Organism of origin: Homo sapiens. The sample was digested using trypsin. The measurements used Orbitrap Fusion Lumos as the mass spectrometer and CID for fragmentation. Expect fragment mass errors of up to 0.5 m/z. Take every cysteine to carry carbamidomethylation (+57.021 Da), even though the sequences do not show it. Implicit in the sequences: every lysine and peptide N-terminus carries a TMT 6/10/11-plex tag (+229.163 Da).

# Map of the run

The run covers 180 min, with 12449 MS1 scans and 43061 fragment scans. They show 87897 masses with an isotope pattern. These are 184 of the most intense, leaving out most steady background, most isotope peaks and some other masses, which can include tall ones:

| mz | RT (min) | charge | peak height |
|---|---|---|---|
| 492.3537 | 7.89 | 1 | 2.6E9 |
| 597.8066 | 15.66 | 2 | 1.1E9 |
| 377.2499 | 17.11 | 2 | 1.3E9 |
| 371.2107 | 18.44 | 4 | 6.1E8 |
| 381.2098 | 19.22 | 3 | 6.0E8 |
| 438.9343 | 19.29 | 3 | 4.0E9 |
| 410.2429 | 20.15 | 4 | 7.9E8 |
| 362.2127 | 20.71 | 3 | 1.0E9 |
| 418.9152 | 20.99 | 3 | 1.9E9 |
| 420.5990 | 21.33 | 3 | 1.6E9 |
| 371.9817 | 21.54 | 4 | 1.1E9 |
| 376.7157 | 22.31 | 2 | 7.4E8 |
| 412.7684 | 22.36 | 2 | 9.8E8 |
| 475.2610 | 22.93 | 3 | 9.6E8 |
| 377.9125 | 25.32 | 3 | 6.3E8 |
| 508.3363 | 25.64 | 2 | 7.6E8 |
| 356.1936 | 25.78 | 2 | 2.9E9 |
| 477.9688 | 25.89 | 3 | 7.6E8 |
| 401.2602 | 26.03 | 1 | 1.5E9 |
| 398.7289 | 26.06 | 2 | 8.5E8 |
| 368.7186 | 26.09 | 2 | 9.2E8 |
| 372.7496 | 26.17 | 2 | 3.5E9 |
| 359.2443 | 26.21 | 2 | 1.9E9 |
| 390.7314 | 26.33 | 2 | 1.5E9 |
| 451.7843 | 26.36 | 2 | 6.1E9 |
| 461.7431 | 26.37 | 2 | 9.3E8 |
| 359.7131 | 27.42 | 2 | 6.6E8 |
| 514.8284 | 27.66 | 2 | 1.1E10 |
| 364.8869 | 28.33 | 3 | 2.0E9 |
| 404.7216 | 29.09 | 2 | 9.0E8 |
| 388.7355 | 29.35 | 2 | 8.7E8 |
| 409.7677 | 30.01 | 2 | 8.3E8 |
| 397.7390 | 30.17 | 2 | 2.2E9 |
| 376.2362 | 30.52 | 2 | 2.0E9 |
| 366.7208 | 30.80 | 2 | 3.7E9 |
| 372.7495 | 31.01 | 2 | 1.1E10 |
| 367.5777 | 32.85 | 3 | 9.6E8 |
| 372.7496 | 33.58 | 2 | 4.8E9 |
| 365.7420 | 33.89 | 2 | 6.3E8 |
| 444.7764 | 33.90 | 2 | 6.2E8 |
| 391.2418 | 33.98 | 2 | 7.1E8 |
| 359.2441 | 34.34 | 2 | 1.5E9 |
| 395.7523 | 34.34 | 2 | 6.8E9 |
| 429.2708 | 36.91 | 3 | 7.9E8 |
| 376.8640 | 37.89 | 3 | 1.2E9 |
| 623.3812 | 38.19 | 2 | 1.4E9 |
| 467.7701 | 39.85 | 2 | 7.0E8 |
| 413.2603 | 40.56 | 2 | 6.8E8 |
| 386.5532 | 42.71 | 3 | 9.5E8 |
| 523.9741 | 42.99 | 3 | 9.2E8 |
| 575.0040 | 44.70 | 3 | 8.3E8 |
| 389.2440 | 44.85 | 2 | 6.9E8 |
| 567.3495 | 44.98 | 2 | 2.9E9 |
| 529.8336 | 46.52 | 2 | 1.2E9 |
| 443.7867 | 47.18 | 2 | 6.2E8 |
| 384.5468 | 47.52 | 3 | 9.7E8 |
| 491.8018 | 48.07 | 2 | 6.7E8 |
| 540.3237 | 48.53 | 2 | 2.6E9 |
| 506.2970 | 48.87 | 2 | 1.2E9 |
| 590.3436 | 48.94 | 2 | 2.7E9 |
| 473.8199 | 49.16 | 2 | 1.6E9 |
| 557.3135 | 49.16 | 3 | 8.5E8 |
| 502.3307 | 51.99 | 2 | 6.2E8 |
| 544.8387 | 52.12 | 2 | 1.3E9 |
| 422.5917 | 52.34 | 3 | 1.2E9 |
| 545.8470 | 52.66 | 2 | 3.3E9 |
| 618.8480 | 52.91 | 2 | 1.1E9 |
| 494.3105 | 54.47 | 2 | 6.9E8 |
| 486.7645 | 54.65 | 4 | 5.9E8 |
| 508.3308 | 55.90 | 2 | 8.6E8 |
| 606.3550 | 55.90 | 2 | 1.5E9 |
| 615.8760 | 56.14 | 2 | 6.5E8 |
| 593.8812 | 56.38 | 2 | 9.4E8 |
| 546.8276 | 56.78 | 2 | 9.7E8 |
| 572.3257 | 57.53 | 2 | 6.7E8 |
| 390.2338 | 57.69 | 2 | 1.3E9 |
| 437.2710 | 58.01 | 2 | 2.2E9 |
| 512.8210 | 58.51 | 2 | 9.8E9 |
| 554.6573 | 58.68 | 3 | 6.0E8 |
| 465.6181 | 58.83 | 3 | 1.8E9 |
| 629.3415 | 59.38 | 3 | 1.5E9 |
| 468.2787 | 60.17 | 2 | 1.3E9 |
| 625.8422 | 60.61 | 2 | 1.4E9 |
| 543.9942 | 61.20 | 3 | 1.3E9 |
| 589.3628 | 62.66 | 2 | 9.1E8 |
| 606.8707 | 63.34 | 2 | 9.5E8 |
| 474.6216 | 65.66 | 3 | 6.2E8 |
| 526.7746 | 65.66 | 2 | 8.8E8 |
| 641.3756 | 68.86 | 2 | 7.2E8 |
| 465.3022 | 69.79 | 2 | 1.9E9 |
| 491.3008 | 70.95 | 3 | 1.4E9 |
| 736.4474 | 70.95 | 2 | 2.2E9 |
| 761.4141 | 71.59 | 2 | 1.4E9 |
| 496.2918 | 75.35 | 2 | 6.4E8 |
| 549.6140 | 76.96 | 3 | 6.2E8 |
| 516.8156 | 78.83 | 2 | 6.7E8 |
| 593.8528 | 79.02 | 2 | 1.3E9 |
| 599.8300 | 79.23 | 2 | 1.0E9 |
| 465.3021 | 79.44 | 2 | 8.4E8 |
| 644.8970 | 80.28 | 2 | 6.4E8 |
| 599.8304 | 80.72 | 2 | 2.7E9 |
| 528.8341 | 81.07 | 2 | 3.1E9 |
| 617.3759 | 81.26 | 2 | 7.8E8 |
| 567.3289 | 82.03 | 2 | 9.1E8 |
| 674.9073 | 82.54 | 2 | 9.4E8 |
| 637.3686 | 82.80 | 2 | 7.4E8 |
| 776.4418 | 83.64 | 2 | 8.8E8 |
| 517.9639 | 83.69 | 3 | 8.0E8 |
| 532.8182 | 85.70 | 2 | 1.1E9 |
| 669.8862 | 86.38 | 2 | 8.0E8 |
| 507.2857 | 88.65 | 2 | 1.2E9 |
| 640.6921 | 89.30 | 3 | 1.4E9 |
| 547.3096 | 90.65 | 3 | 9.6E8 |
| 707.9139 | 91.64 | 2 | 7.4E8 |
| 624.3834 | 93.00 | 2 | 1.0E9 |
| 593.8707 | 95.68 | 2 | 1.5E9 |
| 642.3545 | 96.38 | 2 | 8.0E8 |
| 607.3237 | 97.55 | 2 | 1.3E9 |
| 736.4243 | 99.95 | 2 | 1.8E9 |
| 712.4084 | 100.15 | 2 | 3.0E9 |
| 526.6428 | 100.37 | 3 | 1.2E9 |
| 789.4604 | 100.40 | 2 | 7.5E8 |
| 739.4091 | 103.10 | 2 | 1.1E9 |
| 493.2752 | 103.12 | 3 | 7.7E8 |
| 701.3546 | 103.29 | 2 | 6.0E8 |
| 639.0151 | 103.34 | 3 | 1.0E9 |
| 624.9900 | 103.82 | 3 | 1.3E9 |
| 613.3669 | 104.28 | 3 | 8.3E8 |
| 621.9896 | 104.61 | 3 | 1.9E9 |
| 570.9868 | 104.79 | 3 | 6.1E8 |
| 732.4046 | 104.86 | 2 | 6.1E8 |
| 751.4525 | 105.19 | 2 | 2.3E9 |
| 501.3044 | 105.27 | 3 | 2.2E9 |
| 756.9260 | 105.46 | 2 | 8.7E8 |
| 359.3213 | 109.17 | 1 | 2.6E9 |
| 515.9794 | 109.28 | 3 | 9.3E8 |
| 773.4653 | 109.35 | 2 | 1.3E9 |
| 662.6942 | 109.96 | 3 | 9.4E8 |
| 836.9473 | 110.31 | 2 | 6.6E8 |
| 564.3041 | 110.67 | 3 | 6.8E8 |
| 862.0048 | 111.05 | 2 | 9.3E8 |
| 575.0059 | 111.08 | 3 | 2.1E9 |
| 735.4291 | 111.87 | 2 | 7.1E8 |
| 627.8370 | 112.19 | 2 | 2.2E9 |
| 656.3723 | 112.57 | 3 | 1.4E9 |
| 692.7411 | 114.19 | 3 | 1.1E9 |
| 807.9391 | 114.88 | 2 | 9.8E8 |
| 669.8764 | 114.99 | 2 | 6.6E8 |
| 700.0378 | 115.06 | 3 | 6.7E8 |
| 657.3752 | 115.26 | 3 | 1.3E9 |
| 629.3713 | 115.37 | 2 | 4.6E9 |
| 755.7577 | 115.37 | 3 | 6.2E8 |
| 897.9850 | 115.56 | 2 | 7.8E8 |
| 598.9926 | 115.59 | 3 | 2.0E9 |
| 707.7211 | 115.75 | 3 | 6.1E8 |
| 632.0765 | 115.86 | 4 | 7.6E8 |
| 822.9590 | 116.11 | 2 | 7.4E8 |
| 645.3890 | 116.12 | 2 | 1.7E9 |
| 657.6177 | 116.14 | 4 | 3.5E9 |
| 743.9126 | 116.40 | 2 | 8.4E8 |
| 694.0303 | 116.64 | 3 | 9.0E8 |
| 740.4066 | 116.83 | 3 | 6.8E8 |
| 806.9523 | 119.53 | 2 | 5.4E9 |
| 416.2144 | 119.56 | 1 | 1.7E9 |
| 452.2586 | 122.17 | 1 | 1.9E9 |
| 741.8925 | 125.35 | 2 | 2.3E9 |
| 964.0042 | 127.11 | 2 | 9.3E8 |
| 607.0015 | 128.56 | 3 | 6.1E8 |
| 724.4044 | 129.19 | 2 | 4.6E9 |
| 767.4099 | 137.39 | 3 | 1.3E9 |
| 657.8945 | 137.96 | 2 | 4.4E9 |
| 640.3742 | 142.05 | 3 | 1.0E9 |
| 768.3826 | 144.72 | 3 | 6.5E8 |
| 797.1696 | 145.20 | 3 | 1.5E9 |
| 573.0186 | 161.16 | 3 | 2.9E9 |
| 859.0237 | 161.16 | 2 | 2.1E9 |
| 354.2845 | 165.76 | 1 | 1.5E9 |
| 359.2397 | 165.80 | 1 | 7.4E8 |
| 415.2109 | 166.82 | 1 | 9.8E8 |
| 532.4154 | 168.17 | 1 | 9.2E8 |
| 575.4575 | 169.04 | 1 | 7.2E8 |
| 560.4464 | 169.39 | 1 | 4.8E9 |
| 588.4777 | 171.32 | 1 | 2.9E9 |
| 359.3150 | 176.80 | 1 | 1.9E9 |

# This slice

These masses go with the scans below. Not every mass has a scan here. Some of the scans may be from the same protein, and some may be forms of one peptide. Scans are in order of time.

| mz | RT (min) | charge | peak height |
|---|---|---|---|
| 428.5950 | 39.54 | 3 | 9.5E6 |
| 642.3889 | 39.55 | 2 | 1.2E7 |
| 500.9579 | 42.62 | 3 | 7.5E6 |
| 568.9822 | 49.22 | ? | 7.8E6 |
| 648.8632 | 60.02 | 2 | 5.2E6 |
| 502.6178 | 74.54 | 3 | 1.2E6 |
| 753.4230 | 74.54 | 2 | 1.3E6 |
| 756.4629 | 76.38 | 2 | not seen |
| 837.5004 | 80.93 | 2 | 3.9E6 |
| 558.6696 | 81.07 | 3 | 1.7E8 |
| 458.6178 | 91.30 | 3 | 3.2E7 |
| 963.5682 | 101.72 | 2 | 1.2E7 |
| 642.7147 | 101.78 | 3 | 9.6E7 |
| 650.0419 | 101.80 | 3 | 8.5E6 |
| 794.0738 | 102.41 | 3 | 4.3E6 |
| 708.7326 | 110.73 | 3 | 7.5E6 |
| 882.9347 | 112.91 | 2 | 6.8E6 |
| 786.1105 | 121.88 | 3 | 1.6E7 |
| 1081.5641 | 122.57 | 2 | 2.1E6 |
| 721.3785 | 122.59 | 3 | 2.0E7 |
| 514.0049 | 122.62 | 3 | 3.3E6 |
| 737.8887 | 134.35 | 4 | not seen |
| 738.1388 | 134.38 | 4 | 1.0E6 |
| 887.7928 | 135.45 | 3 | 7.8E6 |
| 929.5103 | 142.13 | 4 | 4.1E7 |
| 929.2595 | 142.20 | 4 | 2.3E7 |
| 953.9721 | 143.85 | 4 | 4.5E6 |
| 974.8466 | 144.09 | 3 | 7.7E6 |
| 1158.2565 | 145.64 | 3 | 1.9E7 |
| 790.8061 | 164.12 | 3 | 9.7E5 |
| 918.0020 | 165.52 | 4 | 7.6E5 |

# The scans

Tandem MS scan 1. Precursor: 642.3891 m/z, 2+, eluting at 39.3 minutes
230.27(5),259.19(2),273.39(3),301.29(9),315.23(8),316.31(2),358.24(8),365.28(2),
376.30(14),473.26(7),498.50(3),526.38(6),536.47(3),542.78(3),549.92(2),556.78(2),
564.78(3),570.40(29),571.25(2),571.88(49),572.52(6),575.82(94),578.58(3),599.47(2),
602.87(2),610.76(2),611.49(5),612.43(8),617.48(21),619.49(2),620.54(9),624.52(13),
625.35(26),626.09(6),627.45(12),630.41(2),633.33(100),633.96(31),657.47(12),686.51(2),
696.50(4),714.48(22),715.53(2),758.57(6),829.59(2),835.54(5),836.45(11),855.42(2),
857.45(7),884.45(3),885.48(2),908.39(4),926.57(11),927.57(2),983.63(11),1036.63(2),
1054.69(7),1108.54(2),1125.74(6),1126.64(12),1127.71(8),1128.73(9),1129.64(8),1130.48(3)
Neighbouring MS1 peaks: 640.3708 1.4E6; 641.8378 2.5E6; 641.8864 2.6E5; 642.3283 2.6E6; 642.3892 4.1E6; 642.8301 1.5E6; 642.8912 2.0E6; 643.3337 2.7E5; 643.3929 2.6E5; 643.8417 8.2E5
Ions assigned: 273.39 = a1; 301.29 = b1; 358.24 = b2; 376.30 = y1; 473.26 = y2; 526.38 = b4; 570.40 = y3; 571.25 = y3 isotope; 627.45 = b5; 633.33 = p-H2O^2+; 657.47 = y4; 686.51 = a6; 696.50 = b6-H2O; 714.48 = b6; 715.53 = b6 isotope; 758.57 = y5; 829.59 = y6; 926.57 = y7; 927.57 = y7 isotope; 983.63 = y8
Peptide call: AGPATSPPK - 99%
Source protein: Nucleolar pre-ribosomal-associated protein 1 (URB1, O60287)

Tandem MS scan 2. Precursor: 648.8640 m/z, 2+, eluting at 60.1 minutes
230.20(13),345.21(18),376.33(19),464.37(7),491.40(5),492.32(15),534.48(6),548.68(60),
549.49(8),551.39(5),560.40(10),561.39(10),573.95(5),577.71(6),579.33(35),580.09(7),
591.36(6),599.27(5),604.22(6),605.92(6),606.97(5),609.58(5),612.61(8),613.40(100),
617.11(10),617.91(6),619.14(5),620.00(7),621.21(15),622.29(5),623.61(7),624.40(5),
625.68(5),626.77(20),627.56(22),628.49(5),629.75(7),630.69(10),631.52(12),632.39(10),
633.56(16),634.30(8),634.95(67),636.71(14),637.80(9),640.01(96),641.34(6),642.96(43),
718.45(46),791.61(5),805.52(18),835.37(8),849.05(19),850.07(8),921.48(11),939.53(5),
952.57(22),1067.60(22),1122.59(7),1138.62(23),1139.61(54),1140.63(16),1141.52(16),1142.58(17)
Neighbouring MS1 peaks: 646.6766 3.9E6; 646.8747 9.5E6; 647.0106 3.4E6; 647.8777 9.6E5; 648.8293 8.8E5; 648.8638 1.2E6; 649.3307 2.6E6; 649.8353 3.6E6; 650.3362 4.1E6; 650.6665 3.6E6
Ions assigned: 345.21 = b1; 376.33 = y1; 464.37 = a2; 492.32 = b2; 534.48 = y3; 551.39 = a3; 561.39 = b3-H2O; 579.33 = b3; 640.01 = p-H2O^2+; 718.45 = y5; 805.52 = y6; 921.48 = b7; 952.57 = y7
Peptide call: DFSPSSAK - 99%
Source protein: Neurosecretory protein VGF (VGF, O15240)

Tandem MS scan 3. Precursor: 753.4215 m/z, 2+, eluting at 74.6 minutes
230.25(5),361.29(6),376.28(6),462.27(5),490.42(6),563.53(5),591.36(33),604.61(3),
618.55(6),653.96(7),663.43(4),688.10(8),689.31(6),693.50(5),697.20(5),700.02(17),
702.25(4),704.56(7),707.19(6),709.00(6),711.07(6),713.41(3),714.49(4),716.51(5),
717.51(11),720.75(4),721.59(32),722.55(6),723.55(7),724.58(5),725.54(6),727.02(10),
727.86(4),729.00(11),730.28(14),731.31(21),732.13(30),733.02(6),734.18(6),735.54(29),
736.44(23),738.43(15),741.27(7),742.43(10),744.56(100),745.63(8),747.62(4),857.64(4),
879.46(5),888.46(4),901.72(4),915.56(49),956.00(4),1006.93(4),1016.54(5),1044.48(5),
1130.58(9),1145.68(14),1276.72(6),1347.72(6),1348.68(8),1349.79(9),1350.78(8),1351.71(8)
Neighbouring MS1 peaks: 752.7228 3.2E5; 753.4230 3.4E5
Ions assigned: 361.29 = b1; 376.28 = y1; 462.27 = b2; 490.42 = y2; 591.36 = b3; 713.41 = y4-H2O; 714.49 = y4-NH3; 731.31 = y4; 744.56 = p-H2O^2+; 888.46 = b6; 915.56 = y6; 1016.54 = b7; 1130.58 = b8; 1145.68 = y8
Peptide call: MTEPSLQNK - 99%
Source protein: DNA mismatch repair protein Mlh3 (MLH3, Q9UHC1)

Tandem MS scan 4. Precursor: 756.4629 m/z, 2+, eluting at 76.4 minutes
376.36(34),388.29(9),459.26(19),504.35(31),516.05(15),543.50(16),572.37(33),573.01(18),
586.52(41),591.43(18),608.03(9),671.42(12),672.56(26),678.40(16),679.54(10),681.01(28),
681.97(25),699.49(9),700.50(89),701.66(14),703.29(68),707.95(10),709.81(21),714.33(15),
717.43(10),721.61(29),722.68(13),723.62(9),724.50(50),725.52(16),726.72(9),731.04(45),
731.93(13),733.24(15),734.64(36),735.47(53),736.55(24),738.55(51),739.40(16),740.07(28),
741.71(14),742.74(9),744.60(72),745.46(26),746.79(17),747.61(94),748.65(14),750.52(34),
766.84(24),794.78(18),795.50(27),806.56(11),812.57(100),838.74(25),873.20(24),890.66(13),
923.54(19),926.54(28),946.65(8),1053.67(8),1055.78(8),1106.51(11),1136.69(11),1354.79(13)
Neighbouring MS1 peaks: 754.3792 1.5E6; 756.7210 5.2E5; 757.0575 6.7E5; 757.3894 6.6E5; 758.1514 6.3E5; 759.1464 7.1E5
Ions assigned: 376.36 = y1; 388.29 = b2; 459.26 = b3; 572.37 = b4; 586.52 = y3; 700.50 = b5; 701.66 = b5 isotope; 747.61 = p-H2O^2+; 795.50 = y5-NH3; 812.57 = y5; 926.54 = b7; 1053.67 = y7; 1136.69 = b9
Peptide call: SAALQPEPIK - 99%
Source protein: Sortilin-related receptor (SORL1, Q92673)

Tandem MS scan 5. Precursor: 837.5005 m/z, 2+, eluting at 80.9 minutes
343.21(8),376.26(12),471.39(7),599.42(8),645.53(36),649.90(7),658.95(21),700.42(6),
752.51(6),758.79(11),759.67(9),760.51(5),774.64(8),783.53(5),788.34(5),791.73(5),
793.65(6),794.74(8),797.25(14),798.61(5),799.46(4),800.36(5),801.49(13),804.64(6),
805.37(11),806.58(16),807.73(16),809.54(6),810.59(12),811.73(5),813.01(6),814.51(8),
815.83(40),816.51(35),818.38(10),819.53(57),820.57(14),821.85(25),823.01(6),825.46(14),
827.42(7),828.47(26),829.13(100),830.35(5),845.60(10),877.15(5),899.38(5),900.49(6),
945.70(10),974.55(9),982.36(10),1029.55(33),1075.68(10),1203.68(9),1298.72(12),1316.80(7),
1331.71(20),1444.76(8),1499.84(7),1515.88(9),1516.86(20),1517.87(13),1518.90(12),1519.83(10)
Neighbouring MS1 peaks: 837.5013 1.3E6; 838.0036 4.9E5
Ions assigned: 343.21 = b1; 376.26 = y1; 471.39 = b2; 599.42 = b3; 645.53 = y3; 649.90 = b9^2+; 700.42 = b4; 774.64 = y4; 801.49 = a5; 827.42 = y5-H2O; 845.60 = y5; 900.49 = b6; 974.55 = y6; 1029.55 = b7; 1075.68 = y7; 1203.68 = y8; 1298.72 = b9; 1331.71 = y9
Peptide call: LQQTEAELRK - 99%
Source protein: Valine--tRNA ligase (VARS1, P26640)

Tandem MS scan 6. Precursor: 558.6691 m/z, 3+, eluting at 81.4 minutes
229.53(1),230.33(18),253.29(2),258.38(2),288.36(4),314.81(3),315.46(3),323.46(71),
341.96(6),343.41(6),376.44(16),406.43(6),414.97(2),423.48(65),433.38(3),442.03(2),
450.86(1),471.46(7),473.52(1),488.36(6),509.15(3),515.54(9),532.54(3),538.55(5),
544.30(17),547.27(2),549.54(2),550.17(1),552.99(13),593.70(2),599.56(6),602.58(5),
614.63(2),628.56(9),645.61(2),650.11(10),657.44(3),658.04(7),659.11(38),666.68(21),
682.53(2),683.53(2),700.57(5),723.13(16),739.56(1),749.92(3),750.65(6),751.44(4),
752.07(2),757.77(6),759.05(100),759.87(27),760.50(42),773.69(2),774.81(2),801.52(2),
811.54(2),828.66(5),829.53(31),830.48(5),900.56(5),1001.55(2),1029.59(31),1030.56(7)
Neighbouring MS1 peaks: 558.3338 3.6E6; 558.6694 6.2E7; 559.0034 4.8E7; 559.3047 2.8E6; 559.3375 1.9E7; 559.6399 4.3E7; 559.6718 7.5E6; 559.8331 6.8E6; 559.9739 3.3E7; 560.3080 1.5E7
Same neutral mass as scan 5, at another charge. Recurring here: scan 5's b1, b2, b3, b4, b6, b7, b9^2+ and y1.
Ions assigned: 315.46 = a1; 323.46 = y3^2+; 343.41 = b1; 376.44 = y1; 406.43 = b5-H2O^2+; 423.48 = y5^2+; 471.46 = b2; 515.54 = b7^2+; 532.54 = y2; 538.55 = y7^2+; 552.99 = p-H2O^3+; 599.56 = b3; 602.58 = y8^2+; 628.56 = y3-NH3; 650.11 = b9^2+; 666.68 = y9^2+; 682.53 = b4-H2O; 700.57 = b4; 811.54 = b5-H2O; 828.66 = y5-NH3; 829.53 = b5; 830.48 = b5 isotope; 900.56 = b6; 1029.59 = b7; 1030.56 = b7 isotope
Peptide call: LQQTEAELRK - 99%
Source protein: Valine--tRNA ligase (VARS1, P26640)

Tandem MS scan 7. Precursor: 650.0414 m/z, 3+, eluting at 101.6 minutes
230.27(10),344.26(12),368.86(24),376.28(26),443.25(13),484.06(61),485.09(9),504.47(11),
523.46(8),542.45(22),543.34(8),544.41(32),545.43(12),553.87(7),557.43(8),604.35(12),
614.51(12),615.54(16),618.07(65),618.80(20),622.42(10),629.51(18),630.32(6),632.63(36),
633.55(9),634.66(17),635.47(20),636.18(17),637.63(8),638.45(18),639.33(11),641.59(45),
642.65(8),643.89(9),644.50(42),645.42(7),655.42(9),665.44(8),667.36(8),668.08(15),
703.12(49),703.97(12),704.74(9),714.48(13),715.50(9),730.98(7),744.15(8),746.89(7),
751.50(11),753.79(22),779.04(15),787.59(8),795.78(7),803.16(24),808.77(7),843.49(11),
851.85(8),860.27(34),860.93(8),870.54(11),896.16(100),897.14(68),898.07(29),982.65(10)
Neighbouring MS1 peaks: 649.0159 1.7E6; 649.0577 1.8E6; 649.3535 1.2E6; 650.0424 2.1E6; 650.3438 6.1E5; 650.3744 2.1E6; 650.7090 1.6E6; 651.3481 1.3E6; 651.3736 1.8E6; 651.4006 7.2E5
Ions assigned: 344.26 = b1; 376.28 = y1; 443.25 = b2; 484.06 = y7^2+; 542.45 = b3 or b8^2+; 544.41 = y3; 545.43 = y3 isotope; 615.54 = y4; 618.07 = b9^2+; 637.63 = b4-H2O; 638.45 = b4-NH3 or y10-H2O^2+; 644.50 = p-H2O^3+; 655.42 = b4; 667.36 = b10^2+; 703.12 = b11^2+; 714.48 = y5; 751.50 = b12^2+; 753.79 = y12^2+; 803.16 = y13^2+; 982.65 = b7
Peptide call: NVVLPTETEVAPAK and a sodium ion in place of a proton (+21.982 Da), position not fixed by the fragments - 90%
Source protein: Microtubule-associated protein 4 (MAP4, P27816)

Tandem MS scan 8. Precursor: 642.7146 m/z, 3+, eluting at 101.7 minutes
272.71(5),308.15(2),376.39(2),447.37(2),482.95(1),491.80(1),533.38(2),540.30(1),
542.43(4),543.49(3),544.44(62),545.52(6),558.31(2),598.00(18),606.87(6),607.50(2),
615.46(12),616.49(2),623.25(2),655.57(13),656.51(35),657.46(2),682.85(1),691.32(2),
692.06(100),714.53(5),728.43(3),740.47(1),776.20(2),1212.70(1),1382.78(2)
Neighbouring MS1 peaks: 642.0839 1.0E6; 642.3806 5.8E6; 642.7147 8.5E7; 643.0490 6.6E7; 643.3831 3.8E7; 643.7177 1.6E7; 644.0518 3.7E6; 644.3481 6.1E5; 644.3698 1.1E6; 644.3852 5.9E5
Against scan 7, this peptide measures about 21.98 Da lighter. The peaks in common include scan 7's b4, y3, y4 and y5. Moved by the same mass, divided by the ion's charge: that scan's b9^2+ to 606.87, b10^2+ to 656.51, b11^2+ to 692.06.
Ions assigned: 272.71 = y3^2+; 447.37 = y2; 542.43 = b3; 544.44 = y3; 545.52 = y3 isotope; 598.00 = b9-H2O^2+; 606.87 = b9^2+; 615.46 = y4; 616.49 = y4 isotope; 655.57 = b4; 656.51 = b10^2+; 692.06 = b11^2+; 714.53 = y5; 1212.70 = b9; 1382.78 = b11
Peptide call: NVVLPTETEVAPAK - 99%
Source protein: Microtubule-associated protein 4 (MAP4, P27816)

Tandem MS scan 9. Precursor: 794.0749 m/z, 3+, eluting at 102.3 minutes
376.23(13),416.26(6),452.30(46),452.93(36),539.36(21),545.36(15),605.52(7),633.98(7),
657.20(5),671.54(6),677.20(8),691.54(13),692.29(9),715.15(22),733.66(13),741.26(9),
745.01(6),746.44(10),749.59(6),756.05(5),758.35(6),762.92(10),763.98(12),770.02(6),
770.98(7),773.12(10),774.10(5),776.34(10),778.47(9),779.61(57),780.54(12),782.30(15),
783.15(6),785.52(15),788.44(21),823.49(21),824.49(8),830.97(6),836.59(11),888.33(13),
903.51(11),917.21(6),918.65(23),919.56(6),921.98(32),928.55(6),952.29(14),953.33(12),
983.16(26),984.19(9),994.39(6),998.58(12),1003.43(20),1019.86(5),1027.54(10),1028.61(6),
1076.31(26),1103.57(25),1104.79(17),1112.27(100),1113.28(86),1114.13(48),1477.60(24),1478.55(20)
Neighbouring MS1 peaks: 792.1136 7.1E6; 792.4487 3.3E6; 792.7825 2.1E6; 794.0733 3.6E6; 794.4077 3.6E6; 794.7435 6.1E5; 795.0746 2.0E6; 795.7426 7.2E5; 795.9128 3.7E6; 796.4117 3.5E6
Ions assigned: 376.23 = y1; 416.26 = b1; 452.30 = y4^2+; 545.36 = b2; 671.54 = y7^2+; 715.15 = y8^2+; 733.66 = y2; 779.61 = y9^2+; 788.44 = p-H2O^3+; 823.49 = b4; 903.51 = y4; 918.65 = y11^2+; 952.29 = b5; 983.16 = y12^2+; 1003.43 = b12^2+; 1477.60 = b9; 1478.55 = b9 isotope
Peptide call: WEYDESYCDAVKK - 99%
Source protein: Glycosaminoglycan xylosylkinase (FAM20B, O75063)

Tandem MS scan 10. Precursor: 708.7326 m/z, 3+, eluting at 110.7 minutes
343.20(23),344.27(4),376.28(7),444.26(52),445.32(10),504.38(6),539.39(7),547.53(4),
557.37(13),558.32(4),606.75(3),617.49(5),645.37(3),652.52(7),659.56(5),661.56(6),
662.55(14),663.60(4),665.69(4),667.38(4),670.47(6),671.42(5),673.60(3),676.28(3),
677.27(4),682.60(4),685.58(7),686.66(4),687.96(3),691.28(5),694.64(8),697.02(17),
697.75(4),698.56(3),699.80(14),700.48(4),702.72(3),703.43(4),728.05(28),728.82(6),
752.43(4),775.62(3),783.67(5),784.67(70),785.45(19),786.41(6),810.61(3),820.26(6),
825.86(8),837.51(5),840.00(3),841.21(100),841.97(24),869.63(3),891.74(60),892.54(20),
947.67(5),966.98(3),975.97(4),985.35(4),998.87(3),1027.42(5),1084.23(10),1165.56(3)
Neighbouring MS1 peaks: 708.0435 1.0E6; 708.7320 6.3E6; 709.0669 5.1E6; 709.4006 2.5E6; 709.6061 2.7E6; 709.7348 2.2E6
Ions assigned: 343.20 = y3; 444.26 = y4; 445.32 = y4 isotope; 539.39 = y5-H2O; 557.37 = y5; 558.32 = y5 isotope; 617.49 = b5; 662.55 = b13-H2O^2+; 697.02 = y14-H2O^2+; 728.05 = b14^2+; 783.67 = y7; 784.67 = b15^2+; 841.21 = b16^2+; 891.74 = b17^2+
Peptide call: ASASAPAPASATEILLTPAR - 90%
Source protein: Integral membrane protein 2C (ITM2C, Q9NQX7)

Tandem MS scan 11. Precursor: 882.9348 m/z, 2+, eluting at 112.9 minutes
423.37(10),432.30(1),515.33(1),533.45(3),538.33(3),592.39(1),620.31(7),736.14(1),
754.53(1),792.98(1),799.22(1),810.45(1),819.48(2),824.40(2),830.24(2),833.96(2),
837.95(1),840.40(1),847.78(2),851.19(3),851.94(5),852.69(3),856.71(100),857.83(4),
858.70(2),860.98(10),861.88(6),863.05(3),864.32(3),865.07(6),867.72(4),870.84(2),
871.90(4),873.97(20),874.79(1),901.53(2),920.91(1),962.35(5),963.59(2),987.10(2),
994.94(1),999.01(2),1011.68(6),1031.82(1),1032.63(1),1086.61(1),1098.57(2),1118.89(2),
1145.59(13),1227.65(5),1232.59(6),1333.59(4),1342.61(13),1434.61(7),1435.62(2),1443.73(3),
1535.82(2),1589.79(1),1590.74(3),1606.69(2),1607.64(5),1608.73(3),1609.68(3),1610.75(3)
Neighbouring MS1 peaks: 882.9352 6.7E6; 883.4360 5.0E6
Ions assigned: 423.37 = y3; 533.45 = b3; 538.33 = y4; 620.31 = b4; 864.32 = b6; 873.97 = p-H2O^2+; 1011.68 = b7; 1145.59 = y9; 1227.65 = b9; 1232.59 = y10; 1333.59 = y11; 1342.61 = b10; 1434.61 = y12; 1435.62 = y12 isotope; 1443.73 = b11; 1590.74 = b12
Peptide call: TTTSPFFSEDTFR - 99%
Source protein: Zinc finger protein 827 (ZNF827, Q17R98)

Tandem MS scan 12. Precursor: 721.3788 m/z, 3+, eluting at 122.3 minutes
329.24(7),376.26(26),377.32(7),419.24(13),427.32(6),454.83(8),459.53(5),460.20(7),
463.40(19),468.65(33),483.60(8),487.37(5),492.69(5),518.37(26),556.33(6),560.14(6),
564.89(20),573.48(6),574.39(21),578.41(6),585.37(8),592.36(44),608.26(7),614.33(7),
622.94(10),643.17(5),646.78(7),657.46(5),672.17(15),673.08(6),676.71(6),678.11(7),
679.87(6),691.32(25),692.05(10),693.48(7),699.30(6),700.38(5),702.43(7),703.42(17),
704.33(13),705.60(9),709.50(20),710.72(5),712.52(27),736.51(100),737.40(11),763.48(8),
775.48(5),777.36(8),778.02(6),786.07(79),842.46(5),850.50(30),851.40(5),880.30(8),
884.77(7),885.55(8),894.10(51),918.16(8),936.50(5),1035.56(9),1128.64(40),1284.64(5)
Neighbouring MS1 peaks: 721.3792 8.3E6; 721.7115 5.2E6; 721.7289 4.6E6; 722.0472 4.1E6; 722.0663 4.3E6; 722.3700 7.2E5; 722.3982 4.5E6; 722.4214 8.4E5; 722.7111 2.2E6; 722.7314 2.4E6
Ions assigned: 329.24 = b1; 376.26 = y1; 377.32 = y1 isotope; 463.40 = y2; 574.39 = y3-H2O; 592.36 = y3; 622.94 = b9^2+; 679.87 = b10^2+; 691.32 = y4; 736.51 = b11^2+; 786.07 = b12^2+; 850.50 = b13^2+; 880.30 = b6-NH3; 894.10 = b14^2+
Peptide call: VPDPQMSMENLVESK - 99%
Source protein: Phosphatidylinositol 3-kinase catalytic subunit type 3 (PIK3C3, Q8NEB9)

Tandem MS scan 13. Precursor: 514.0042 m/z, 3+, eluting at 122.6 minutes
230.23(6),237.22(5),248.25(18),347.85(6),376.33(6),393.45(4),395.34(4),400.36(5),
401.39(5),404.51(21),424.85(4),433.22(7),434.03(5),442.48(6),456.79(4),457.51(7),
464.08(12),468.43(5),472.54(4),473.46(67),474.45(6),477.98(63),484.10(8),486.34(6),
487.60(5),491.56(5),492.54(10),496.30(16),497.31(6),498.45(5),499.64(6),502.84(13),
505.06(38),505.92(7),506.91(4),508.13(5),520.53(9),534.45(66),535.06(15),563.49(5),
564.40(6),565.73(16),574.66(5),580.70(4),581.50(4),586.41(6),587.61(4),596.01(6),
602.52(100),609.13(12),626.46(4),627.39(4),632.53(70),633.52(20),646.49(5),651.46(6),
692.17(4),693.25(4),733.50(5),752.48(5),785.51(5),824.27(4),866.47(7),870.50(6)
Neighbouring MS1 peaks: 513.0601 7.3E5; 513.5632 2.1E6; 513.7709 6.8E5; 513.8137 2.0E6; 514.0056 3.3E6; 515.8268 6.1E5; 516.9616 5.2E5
Ions assigned: 376.33 = y1; 404.51 = b5^2+; 468.43 = b2; 473.46 = y2; 474.45 = y2 isotope; 477.98 = b6^2+; 534.45 = b7^2+; 586.41 = y3; 733.50 = y4
Peptide call: THILLFLPK - 35%

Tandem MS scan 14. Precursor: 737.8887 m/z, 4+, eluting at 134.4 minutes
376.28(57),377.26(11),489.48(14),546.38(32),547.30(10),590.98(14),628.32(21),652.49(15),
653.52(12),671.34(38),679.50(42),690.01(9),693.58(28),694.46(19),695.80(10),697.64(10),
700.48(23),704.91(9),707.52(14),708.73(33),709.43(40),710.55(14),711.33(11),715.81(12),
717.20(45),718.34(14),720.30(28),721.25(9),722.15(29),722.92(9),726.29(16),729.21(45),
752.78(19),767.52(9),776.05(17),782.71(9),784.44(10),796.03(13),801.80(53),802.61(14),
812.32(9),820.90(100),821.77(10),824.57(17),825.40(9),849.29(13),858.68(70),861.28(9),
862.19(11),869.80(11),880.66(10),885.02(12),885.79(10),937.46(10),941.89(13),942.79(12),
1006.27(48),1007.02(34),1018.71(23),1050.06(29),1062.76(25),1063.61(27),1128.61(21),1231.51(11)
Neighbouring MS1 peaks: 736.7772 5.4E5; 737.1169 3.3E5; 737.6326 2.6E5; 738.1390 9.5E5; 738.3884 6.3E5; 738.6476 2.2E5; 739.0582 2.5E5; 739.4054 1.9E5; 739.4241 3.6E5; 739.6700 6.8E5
Ions assigned: 376.28 = y1; 377.26 = y1 isotope; 489.48 = y2; 546.38 = y3; 547.30 = y3 isotope; 690.01 = y10^2+; 693.58 = y4; 824.57 = y5; 825.40 = y5 isotope; 849.29 = b13^2+; 885.02 = b14^2+; 937.46 = y6; 1006.27 = b16^2+; 1062.76 = b17^2+
Peptide call: EIEMASEERPPAQALEIMM[+15.9949]GLK as its M+1 isotope - 85%; else EIEMASEERPPAQALEIM[+15.9949]MGLK as its M+1 isotope - 10%
The fragments leave the site open.
Source protein: Microtubule-associated protein 4 (MAP4, P27816)

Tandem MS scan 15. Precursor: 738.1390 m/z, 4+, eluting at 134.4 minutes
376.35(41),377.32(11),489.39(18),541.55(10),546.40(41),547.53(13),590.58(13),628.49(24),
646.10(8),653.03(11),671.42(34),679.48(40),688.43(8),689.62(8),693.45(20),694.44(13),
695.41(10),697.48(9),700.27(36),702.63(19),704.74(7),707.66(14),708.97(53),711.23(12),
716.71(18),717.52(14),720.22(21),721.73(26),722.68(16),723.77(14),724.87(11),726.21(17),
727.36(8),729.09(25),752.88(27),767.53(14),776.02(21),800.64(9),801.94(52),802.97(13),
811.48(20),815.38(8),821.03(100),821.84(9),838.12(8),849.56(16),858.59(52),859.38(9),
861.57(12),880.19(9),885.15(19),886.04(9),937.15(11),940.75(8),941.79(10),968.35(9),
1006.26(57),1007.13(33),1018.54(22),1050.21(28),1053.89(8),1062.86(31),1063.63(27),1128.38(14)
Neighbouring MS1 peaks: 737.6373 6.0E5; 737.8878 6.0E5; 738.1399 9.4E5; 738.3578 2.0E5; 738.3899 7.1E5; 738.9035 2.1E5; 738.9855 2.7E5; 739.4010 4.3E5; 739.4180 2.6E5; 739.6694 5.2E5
Ions assigned: 376.35 = y1; 377.32 = y1 isotope; 489.39 = y2; 546.40 = y3; 547.53 = y3 isotope; 590.58 = y8^2+; 653.03 = b9^2+; 693.45 = y4; 849.56 = b13^2+; 885.15 = b14^2+; 941.79 = b15^2+; 1006.26 = b16^2+; 1062.86 = b17^2+; 1128.38 = b18^2+
Peptide call: EIEMASEERPPAQALEIMM[+15.9949]GLK as its M+2 isotope - 95%; else EIEMASEERPPAQALEIM[+15.9949]MGLK as its M+2 isotope - 5%
The fragments leave the site open.
Source protein: Microtubule-associated protein 4 (MAP4, P27816)

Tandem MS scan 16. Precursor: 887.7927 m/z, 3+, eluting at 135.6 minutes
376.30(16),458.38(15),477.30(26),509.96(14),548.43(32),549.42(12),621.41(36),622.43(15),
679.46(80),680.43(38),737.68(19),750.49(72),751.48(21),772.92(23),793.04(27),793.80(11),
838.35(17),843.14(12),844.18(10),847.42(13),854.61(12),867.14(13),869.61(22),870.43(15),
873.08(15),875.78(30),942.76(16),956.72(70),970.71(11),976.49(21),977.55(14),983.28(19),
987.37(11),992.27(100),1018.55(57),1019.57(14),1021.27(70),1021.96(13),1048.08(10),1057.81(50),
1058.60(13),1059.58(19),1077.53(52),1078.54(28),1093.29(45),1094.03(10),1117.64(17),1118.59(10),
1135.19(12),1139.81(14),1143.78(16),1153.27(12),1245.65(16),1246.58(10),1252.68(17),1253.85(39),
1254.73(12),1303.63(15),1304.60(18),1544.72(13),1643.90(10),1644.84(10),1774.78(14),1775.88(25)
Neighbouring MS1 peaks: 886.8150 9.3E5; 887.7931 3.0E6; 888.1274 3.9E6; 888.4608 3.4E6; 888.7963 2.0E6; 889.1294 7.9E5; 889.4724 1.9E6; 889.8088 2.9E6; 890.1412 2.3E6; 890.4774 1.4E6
Ions assigned: 376.30 = y1; 458.38 = b2; 477.30 = y2; 509.96 = y7^2+; 548.43 = y3; 549.42 = y3 isotope; 621.41 = b3; 622.43 = b3 isotope; 679.46 = y4; 680.43 = y4 isotope; 737.68 = b11^2+; 750.49 = y5; 751.48 = y5 isotope; 772.92 = b12^2+; 793.04 = y13^2+; 847.42 = b5; 869.61 = y6-H2O; 870.43 = y6-H2O isotope; 956.72 = b15^2+; 976.49 = b6; 977.55 = b6 isotope; 992.27 = b16^2+; 1018.55 = y7; 1019.57 = y7 isotope; 1021.27 = y17^2+; 1057.81 = b17^2+; 1059.58 = b7-H2O; 1077.53 = b7; 1078.54 = b7 isotope; 1093.29 = b18^2+; 1117.64 = y8; 1118.59 = y8 isotope; 1143.78 = b19^2+; 1245.65 = y10; 1246.58 = y10 isotope; 1303.63 = b9; 1544.72 = b12; 1643.90 = b13; 1644.84 = b13 isotope; 1774.78 = b14
Peptide call: EVYPEETPELGAVMHAMATK - 99%
Source protein: Glycosaminoglycan xylosylkinase (FAM20B, O75063)

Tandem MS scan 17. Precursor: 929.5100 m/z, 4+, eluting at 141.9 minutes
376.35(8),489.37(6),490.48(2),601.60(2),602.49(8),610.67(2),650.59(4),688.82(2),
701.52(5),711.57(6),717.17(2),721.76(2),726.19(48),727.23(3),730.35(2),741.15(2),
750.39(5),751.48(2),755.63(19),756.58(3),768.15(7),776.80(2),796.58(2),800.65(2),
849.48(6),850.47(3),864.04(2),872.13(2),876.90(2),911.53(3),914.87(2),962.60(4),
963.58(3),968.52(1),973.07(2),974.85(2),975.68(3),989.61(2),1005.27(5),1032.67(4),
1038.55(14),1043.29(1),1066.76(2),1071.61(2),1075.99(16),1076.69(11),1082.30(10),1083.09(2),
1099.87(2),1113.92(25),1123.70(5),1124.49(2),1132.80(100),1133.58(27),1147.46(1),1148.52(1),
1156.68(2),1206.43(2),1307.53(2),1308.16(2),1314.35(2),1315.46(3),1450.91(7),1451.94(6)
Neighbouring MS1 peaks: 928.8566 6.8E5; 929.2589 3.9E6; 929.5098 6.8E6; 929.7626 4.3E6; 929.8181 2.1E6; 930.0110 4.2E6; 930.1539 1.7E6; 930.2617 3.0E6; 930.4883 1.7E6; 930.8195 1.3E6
Ions assigned: 376.35 = y1; 489.37 = y2; 490.48 = y2 isotope; 602.49 = y3; 701.52 = y4; 726.19 = y11^2+; 1032.67 = b15^2+; 1082.30 = b16^2+; 1132.80 = b17^2+; 1450.91 = y11; 1451.94 = y11 isotope
Peptide call: DMSPLSETEMALGKDVTPPPETEVVLIK as its M+1 isotope - 90%
Source protein: Microtubule-associated protein 4 (MAP4, P27816)

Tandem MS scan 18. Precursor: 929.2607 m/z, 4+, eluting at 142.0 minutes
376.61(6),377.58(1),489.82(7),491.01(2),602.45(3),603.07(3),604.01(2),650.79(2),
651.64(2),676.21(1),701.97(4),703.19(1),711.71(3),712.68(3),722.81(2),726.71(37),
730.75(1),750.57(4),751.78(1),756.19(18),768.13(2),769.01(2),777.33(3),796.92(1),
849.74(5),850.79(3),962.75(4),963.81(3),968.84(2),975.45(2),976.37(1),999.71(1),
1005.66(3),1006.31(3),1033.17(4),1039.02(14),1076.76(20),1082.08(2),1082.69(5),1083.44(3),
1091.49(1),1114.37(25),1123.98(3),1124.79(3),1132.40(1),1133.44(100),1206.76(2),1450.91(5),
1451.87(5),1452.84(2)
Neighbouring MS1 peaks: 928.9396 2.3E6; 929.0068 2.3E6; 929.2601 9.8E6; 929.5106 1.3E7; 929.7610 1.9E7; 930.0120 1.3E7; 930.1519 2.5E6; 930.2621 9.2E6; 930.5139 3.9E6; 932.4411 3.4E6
Ions assigned: 376.61 = y1; 377.58 = y1 isotope; 489.82 = y2; 491.01 = y2 isotope; 701.97 = y4; 1123.98 = b17-H2O^2+
Peptide call: DMSPLSETEMALGKDVTPPPETEVVLIK - 90%
Source protein: Microtubule-associated protein 4 (MAP4, P27816)

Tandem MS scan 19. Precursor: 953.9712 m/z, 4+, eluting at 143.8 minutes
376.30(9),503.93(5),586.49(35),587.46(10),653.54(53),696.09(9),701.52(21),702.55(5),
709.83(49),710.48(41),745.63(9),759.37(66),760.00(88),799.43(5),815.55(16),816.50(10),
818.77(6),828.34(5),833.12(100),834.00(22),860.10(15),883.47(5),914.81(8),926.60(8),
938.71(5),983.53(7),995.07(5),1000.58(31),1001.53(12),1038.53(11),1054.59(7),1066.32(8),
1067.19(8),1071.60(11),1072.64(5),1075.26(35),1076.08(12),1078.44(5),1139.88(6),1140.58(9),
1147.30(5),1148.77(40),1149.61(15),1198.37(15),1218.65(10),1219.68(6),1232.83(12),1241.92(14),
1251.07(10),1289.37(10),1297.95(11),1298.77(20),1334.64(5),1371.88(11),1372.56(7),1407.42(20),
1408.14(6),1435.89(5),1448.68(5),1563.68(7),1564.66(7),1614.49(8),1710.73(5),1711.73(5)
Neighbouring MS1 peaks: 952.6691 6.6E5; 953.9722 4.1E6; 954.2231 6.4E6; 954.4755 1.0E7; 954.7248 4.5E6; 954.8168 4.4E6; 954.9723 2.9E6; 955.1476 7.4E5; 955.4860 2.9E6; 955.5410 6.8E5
Ions assigned: 376.30 = y1; 503.93 = b6^2+; 586.49 = y3; 587.46 = y3 isotope; 653.54 = b9^2+; 701.52 = y4; 702.55 = y4 isotope; 709.83 = b10^2+ or y11^2+; 759.37 = b11^2+; 815.55 = y5; 816.50 = y5 isotope; 833.12 = b12^2+; 926.60 = y6-NH3; 995.07 = b16-H2O^2+; 1000.58 = y7; 1001.53 = y7 isotope; 1066.32 = y19-H2O^2+; 1071.60 = y8; 1072.64 = y8 isotope; 1075.26 = y19^2+; 1139.88 = y20-H2O^2+; 1148.77 = y20^2+; 1198.37 = y21^2+ or b20^2+; 1218.65 = y9; 1219.68 = y9 isotope; 1232.83 = b21-H2O^2+; 1241.92 = b21^2+; 1289.37 = b22-H2O^2+; 1297.95 = b22^2+; 1371.88 = b23^2+; 1407.42 = b24^2+; 1435.89 = b25^2+; 1614.49 = b28^2+
Peptide call: MYHDDDLADLVFPSSATADTSIFAGQNDPLK - 99%
Source protein: Microtubule-associated protein 4 (MAP4, P27816)

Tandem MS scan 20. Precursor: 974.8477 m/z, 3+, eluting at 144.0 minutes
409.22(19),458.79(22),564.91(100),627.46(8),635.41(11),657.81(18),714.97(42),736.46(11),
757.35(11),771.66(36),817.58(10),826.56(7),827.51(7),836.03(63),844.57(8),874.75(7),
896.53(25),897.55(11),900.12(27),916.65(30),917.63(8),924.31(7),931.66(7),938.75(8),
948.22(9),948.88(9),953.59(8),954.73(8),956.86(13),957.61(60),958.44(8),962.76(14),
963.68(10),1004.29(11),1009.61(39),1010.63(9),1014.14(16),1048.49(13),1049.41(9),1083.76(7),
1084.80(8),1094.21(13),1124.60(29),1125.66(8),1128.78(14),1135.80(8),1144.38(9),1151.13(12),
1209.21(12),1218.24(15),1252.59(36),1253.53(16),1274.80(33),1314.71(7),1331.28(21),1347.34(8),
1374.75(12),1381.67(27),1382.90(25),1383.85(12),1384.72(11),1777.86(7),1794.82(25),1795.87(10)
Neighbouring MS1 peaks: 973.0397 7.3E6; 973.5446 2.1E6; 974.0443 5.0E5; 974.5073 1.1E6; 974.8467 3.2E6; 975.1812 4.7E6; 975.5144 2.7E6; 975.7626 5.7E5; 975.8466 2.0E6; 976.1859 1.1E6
Ions assigned: 409.22 = b3^2+; 458.79 = b4^2+; 564.91 = b6^2+; 635.41 = y5; 657.81 = b8^2+; 714.97 = b9^2+; 736.46 = y6; 771.66 = b10^2+; 817.58 = b3; 836.03 = b11^2+; 896.53 = y7; 897.55 = y7 isotope; 900.12 = b12^2+; 916.65 = b4; 917.63 = b4 isotope; 957.61 = b13^2+; 1004.29 = y17^2+; 1009.61 = y8; 1010.63 = y8 isotope; 1014.14 = b14^2+; 1094.21 = b15^2+; 1124.60 = y9; 1125.66 = y9 isotope; 1128.78 = b6; 1135.80 = b16-H2O^2+; 1209.21 = b17-H2O^2+; 1218.24 = b17^2+; 1252.59 = y10; 1253.53 = y10 isotope; 1274.80 = b18^2+; 1314.71 = b8; 1331.28 = b19^2+; 1374.75 = b20^2+; 1381.67 = y11; 1777.86 = y15-NH3; 1794.82 = y15; 1795.87 = y15 isotope
Peptide call: TKEVPDGENLEQDLCTFLISR - 99%
Source protein: Phosphatidylinositol 3-kinase catalytic subunit type 3 (PIK3C3, Q8NEB9)

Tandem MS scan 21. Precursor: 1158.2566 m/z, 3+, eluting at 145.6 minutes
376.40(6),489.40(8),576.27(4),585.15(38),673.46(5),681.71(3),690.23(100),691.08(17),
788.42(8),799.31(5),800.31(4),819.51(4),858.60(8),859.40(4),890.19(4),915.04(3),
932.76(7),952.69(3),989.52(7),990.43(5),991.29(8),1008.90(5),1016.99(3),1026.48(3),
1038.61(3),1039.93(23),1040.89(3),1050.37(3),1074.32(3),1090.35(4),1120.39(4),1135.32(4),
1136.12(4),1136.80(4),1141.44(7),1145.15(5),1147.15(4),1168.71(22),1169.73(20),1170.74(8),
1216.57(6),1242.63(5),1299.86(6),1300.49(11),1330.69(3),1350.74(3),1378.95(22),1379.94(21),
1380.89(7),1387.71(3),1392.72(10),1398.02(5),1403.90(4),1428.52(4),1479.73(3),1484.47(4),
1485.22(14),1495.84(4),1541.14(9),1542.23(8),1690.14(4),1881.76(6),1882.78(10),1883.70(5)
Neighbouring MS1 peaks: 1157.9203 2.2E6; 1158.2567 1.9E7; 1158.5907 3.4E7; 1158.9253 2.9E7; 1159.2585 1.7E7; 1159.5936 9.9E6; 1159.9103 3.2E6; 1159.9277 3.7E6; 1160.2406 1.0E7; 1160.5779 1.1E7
Ions assigned: -
Peptide call: no peptide assigned

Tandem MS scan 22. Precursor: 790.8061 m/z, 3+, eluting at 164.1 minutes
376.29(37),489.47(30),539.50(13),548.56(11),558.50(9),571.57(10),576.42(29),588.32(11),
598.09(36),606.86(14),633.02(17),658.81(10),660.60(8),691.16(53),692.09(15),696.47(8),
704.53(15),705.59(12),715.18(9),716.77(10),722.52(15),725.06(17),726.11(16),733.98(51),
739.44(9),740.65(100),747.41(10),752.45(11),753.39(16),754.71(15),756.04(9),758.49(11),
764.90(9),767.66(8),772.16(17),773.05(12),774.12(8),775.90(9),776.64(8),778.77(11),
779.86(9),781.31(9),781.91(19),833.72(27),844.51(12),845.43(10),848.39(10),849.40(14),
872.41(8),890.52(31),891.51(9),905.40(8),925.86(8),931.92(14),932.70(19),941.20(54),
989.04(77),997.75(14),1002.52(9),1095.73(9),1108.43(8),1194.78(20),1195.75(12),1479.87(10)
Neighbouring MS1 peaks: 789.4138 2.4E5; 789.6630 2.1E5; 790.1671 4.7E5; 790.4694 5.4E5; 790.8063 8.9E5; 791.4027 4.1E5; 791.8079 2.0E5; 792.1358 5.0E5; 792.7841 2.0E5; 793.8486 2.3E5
Ions assigned: 376.29 = y1; 489.47 = y2; 539.50 = b8-H2O^2+; 548.56 = b8^2+; 576.42 = y3; 598.09 = b9^2+; 691.16 = b10^2+; 704.53 = y4; 740.65 = b11^2+; 833.72 = b12^2+; 890.52 = y5; 891.51 = y5 isotope; 941.20 = b14^2+; 997.75 = b15^2+; 1095.73 = b8; 1194.78 = b9; 1195.75 = b9 isotope; 1479.87 = b11
Peptide call: ILPDLNTVVWVWQSLK as its M+1 isotope - 90%
Source protein: Nucleolar pre-ribosomal-associated protein 1 (URB1, O60287)

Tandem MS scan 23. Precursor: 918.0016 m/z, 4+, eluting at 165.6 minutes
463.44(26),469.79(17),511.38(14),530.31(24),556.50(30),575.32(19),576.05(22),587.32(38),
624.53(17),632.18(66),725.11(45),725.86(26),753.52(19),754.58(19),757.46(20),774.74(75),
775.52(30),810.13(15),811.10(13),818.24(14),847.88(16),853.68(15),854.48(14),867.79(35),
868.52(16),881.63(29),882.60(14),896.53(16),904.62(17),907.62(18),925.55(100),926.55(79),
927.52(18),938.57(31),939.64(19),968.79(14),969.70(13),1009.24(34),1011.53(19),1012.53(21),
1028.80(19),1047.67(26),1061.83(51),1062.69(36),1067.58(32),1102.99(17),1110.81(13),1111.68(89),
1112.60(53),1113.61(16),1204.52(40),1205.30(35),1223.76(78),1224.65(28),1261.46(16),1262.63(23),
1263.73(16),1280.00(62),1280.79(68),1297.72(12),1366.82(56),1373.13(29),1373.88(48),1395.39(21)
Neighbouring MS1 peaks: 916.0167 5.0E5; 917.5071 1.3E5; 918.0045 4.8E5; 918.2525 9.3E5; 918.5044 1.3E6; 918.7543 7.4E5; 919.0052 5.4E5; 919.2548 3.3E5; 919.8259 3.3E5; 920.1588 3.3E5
Ions assigned: 463.44 = y11^2+; 511.38 = b3; 530.31 = y6; 556.50 = y12^2+; 587.32 = y7; 624.53 = b4; 753.52 = b5; 757.46 = y9; 881.63 = b6; 882.60 = b6 isotope; 904.62 = y19^2+; 925.55 = y11; 938.57 = b7; 939.64 = b7 isotope; 968.79 = y21^2+; 1061.83 = y22^2+; 1067.58 = b19^2+; 1111.68 = y12; 1112.60 = y12 isotope; 1204.52 = y24^2+; 1280.00 = b23^2+; 1373.13 = b24^2+
Peptide call: LPALEQGPGGLWVWGATAVAQLLWPAGLGGPGGSR - 99%
Source protein: Valine--tRNA ligase (VARS1, P26640)

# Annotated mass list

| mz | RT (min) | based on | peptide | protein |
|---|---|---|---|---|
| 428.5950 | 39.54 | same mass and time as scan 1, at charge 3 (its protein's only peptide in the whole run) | AGPATSPPK | URB1 (rests on one peptide) |
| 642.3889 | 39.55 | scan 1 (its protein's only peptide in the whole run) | AGPATSPPK | URB1 (rests on one peptide) |
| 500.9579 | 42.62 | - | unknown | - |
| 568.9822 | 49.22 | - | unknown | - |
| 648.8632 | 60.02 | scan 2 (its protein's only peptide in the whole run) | DFSPSSAK | VGF (rests on one peptide) |
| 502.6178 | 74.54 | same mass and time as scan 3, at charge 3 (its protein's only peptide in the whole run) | MTEPSLQNK | MLH3 (rests on one peptide) |
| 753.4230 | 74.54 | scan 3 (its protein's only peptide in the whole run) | MTEPSLQNK | MLH3 (rests on one peptide) |
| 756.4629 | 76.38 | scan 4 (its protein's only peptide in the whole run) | SAALQPEPIK | SORL1 (rests on one peptide) |
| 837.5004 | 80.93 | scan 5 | LQQTEAELRK | VARS1 |
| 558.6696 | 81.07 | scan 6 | LQQTEAELRK | VARS1 |
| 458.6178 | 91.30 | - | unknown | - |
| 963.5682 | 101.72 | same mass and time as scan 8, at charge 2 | NVVLPTETEVAPAK | MAP4 |
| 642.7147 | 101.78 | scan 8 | NVVLPTETEVAPAK | MAP4 |
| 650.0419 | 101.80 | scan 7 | NVVLPTETEVAPAK, carrying a sodium ion in place of a proton (+21.982 Da) at an undetermined site | MAP4 |
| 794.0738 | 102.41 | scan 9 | WEYDESYCDAVKK | FAM20B |
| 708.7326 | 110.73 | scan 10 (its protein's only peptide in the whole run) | ASASAPAPASATEILLTPAR | ITM2C (rests on one peptide) |
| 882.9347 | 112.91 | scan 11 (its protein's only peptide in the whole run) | TTTSPFFSEDTFR | ZNF827 (rests on one peptide) |
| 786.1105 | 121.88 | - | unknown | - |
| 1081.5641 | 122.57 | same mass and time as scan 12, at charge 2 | VPDPQMSMENLVESK | PIK3C3 |
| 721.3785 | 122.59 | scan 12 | VPDPQMSMENLVESK | PIK3C3 |
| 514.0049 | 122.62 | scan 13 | THILLFLPK (only a guess) | - |
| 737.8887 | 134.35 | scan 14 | EIEMASEERPPAQALEIMM[+15.9949]GLK as its M+1 isotope (site uncertain) | MAP4 |
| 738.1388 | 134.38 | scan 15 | EIEMASEERPPAQALEIMM[+15.9949]GLK as its M+2 isotope (site uncertain) | MAP4 |
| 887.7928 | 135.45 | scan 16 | EVYPEETPELGAVMHAMATK | FAM20B |
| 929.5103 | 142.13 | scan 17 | DMSPLSETEMALGKDVTPPPETEVVLIK as its M+1 isotope | MAP4 |
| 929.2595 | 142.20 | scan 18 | DMSPLSETEMALGKDVTPPPETEVVLIK | MAP4 |
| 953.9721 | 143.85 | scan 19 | MYHDDDLADLVFPSSATADTSIFAGQNDPLK | MAP4 |
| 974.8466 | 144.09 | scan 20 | TKEVPDGENLEQDLCTFLISR | PIK3C3 |
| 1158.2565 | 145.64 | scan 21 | unknown | - |
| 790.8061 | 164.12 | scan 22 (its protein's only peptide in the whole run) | ILPDLNTVVWVWQSLK as its M+1 isotope | URB1 (rests on one peptide) |
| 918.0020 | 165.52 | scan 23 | LPALEQGPGGLWVWGATAVAQLLWPAGLGGPGGSR | VARS1 |

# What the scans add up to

- Scans 1 and 22: 2 peptides of Nucleolar pre-ribosomal-associated protein 1 (URB1, O60287). These scans cover residues 504-519 and 1092-1100 of its 2271 residues.
- Scans 5, 6 and 23: 2 peptides of Valine--tRNA ligase (VARS1, P26640). These scans cover residues 57-91 and 1243-1252 of its 1264 residues.
- Scans 7, 8, 14, 15, 17, 18 and 19: 4 peptides of Microtubule-associated protein 4 (MAP4, P27816). These scans cover residues 143-173, 225-246, 333-346 and 505-532 of its 1152 residues.
- Scans 9 and 16: 2 peptides of Glycosaminoglycan xylosylkinase (FAM20B, O75063). These scans cover residues 75-94 and 250-262 of its 409 residues.
- Scans 12 and 20: 2 peptides of Phosphatidylinositol 3-kinase catalytic subunit type 3 (PIK3C3, Q8NEB9). These scans cover residues 255-269 and 462-482 of its 887 residues.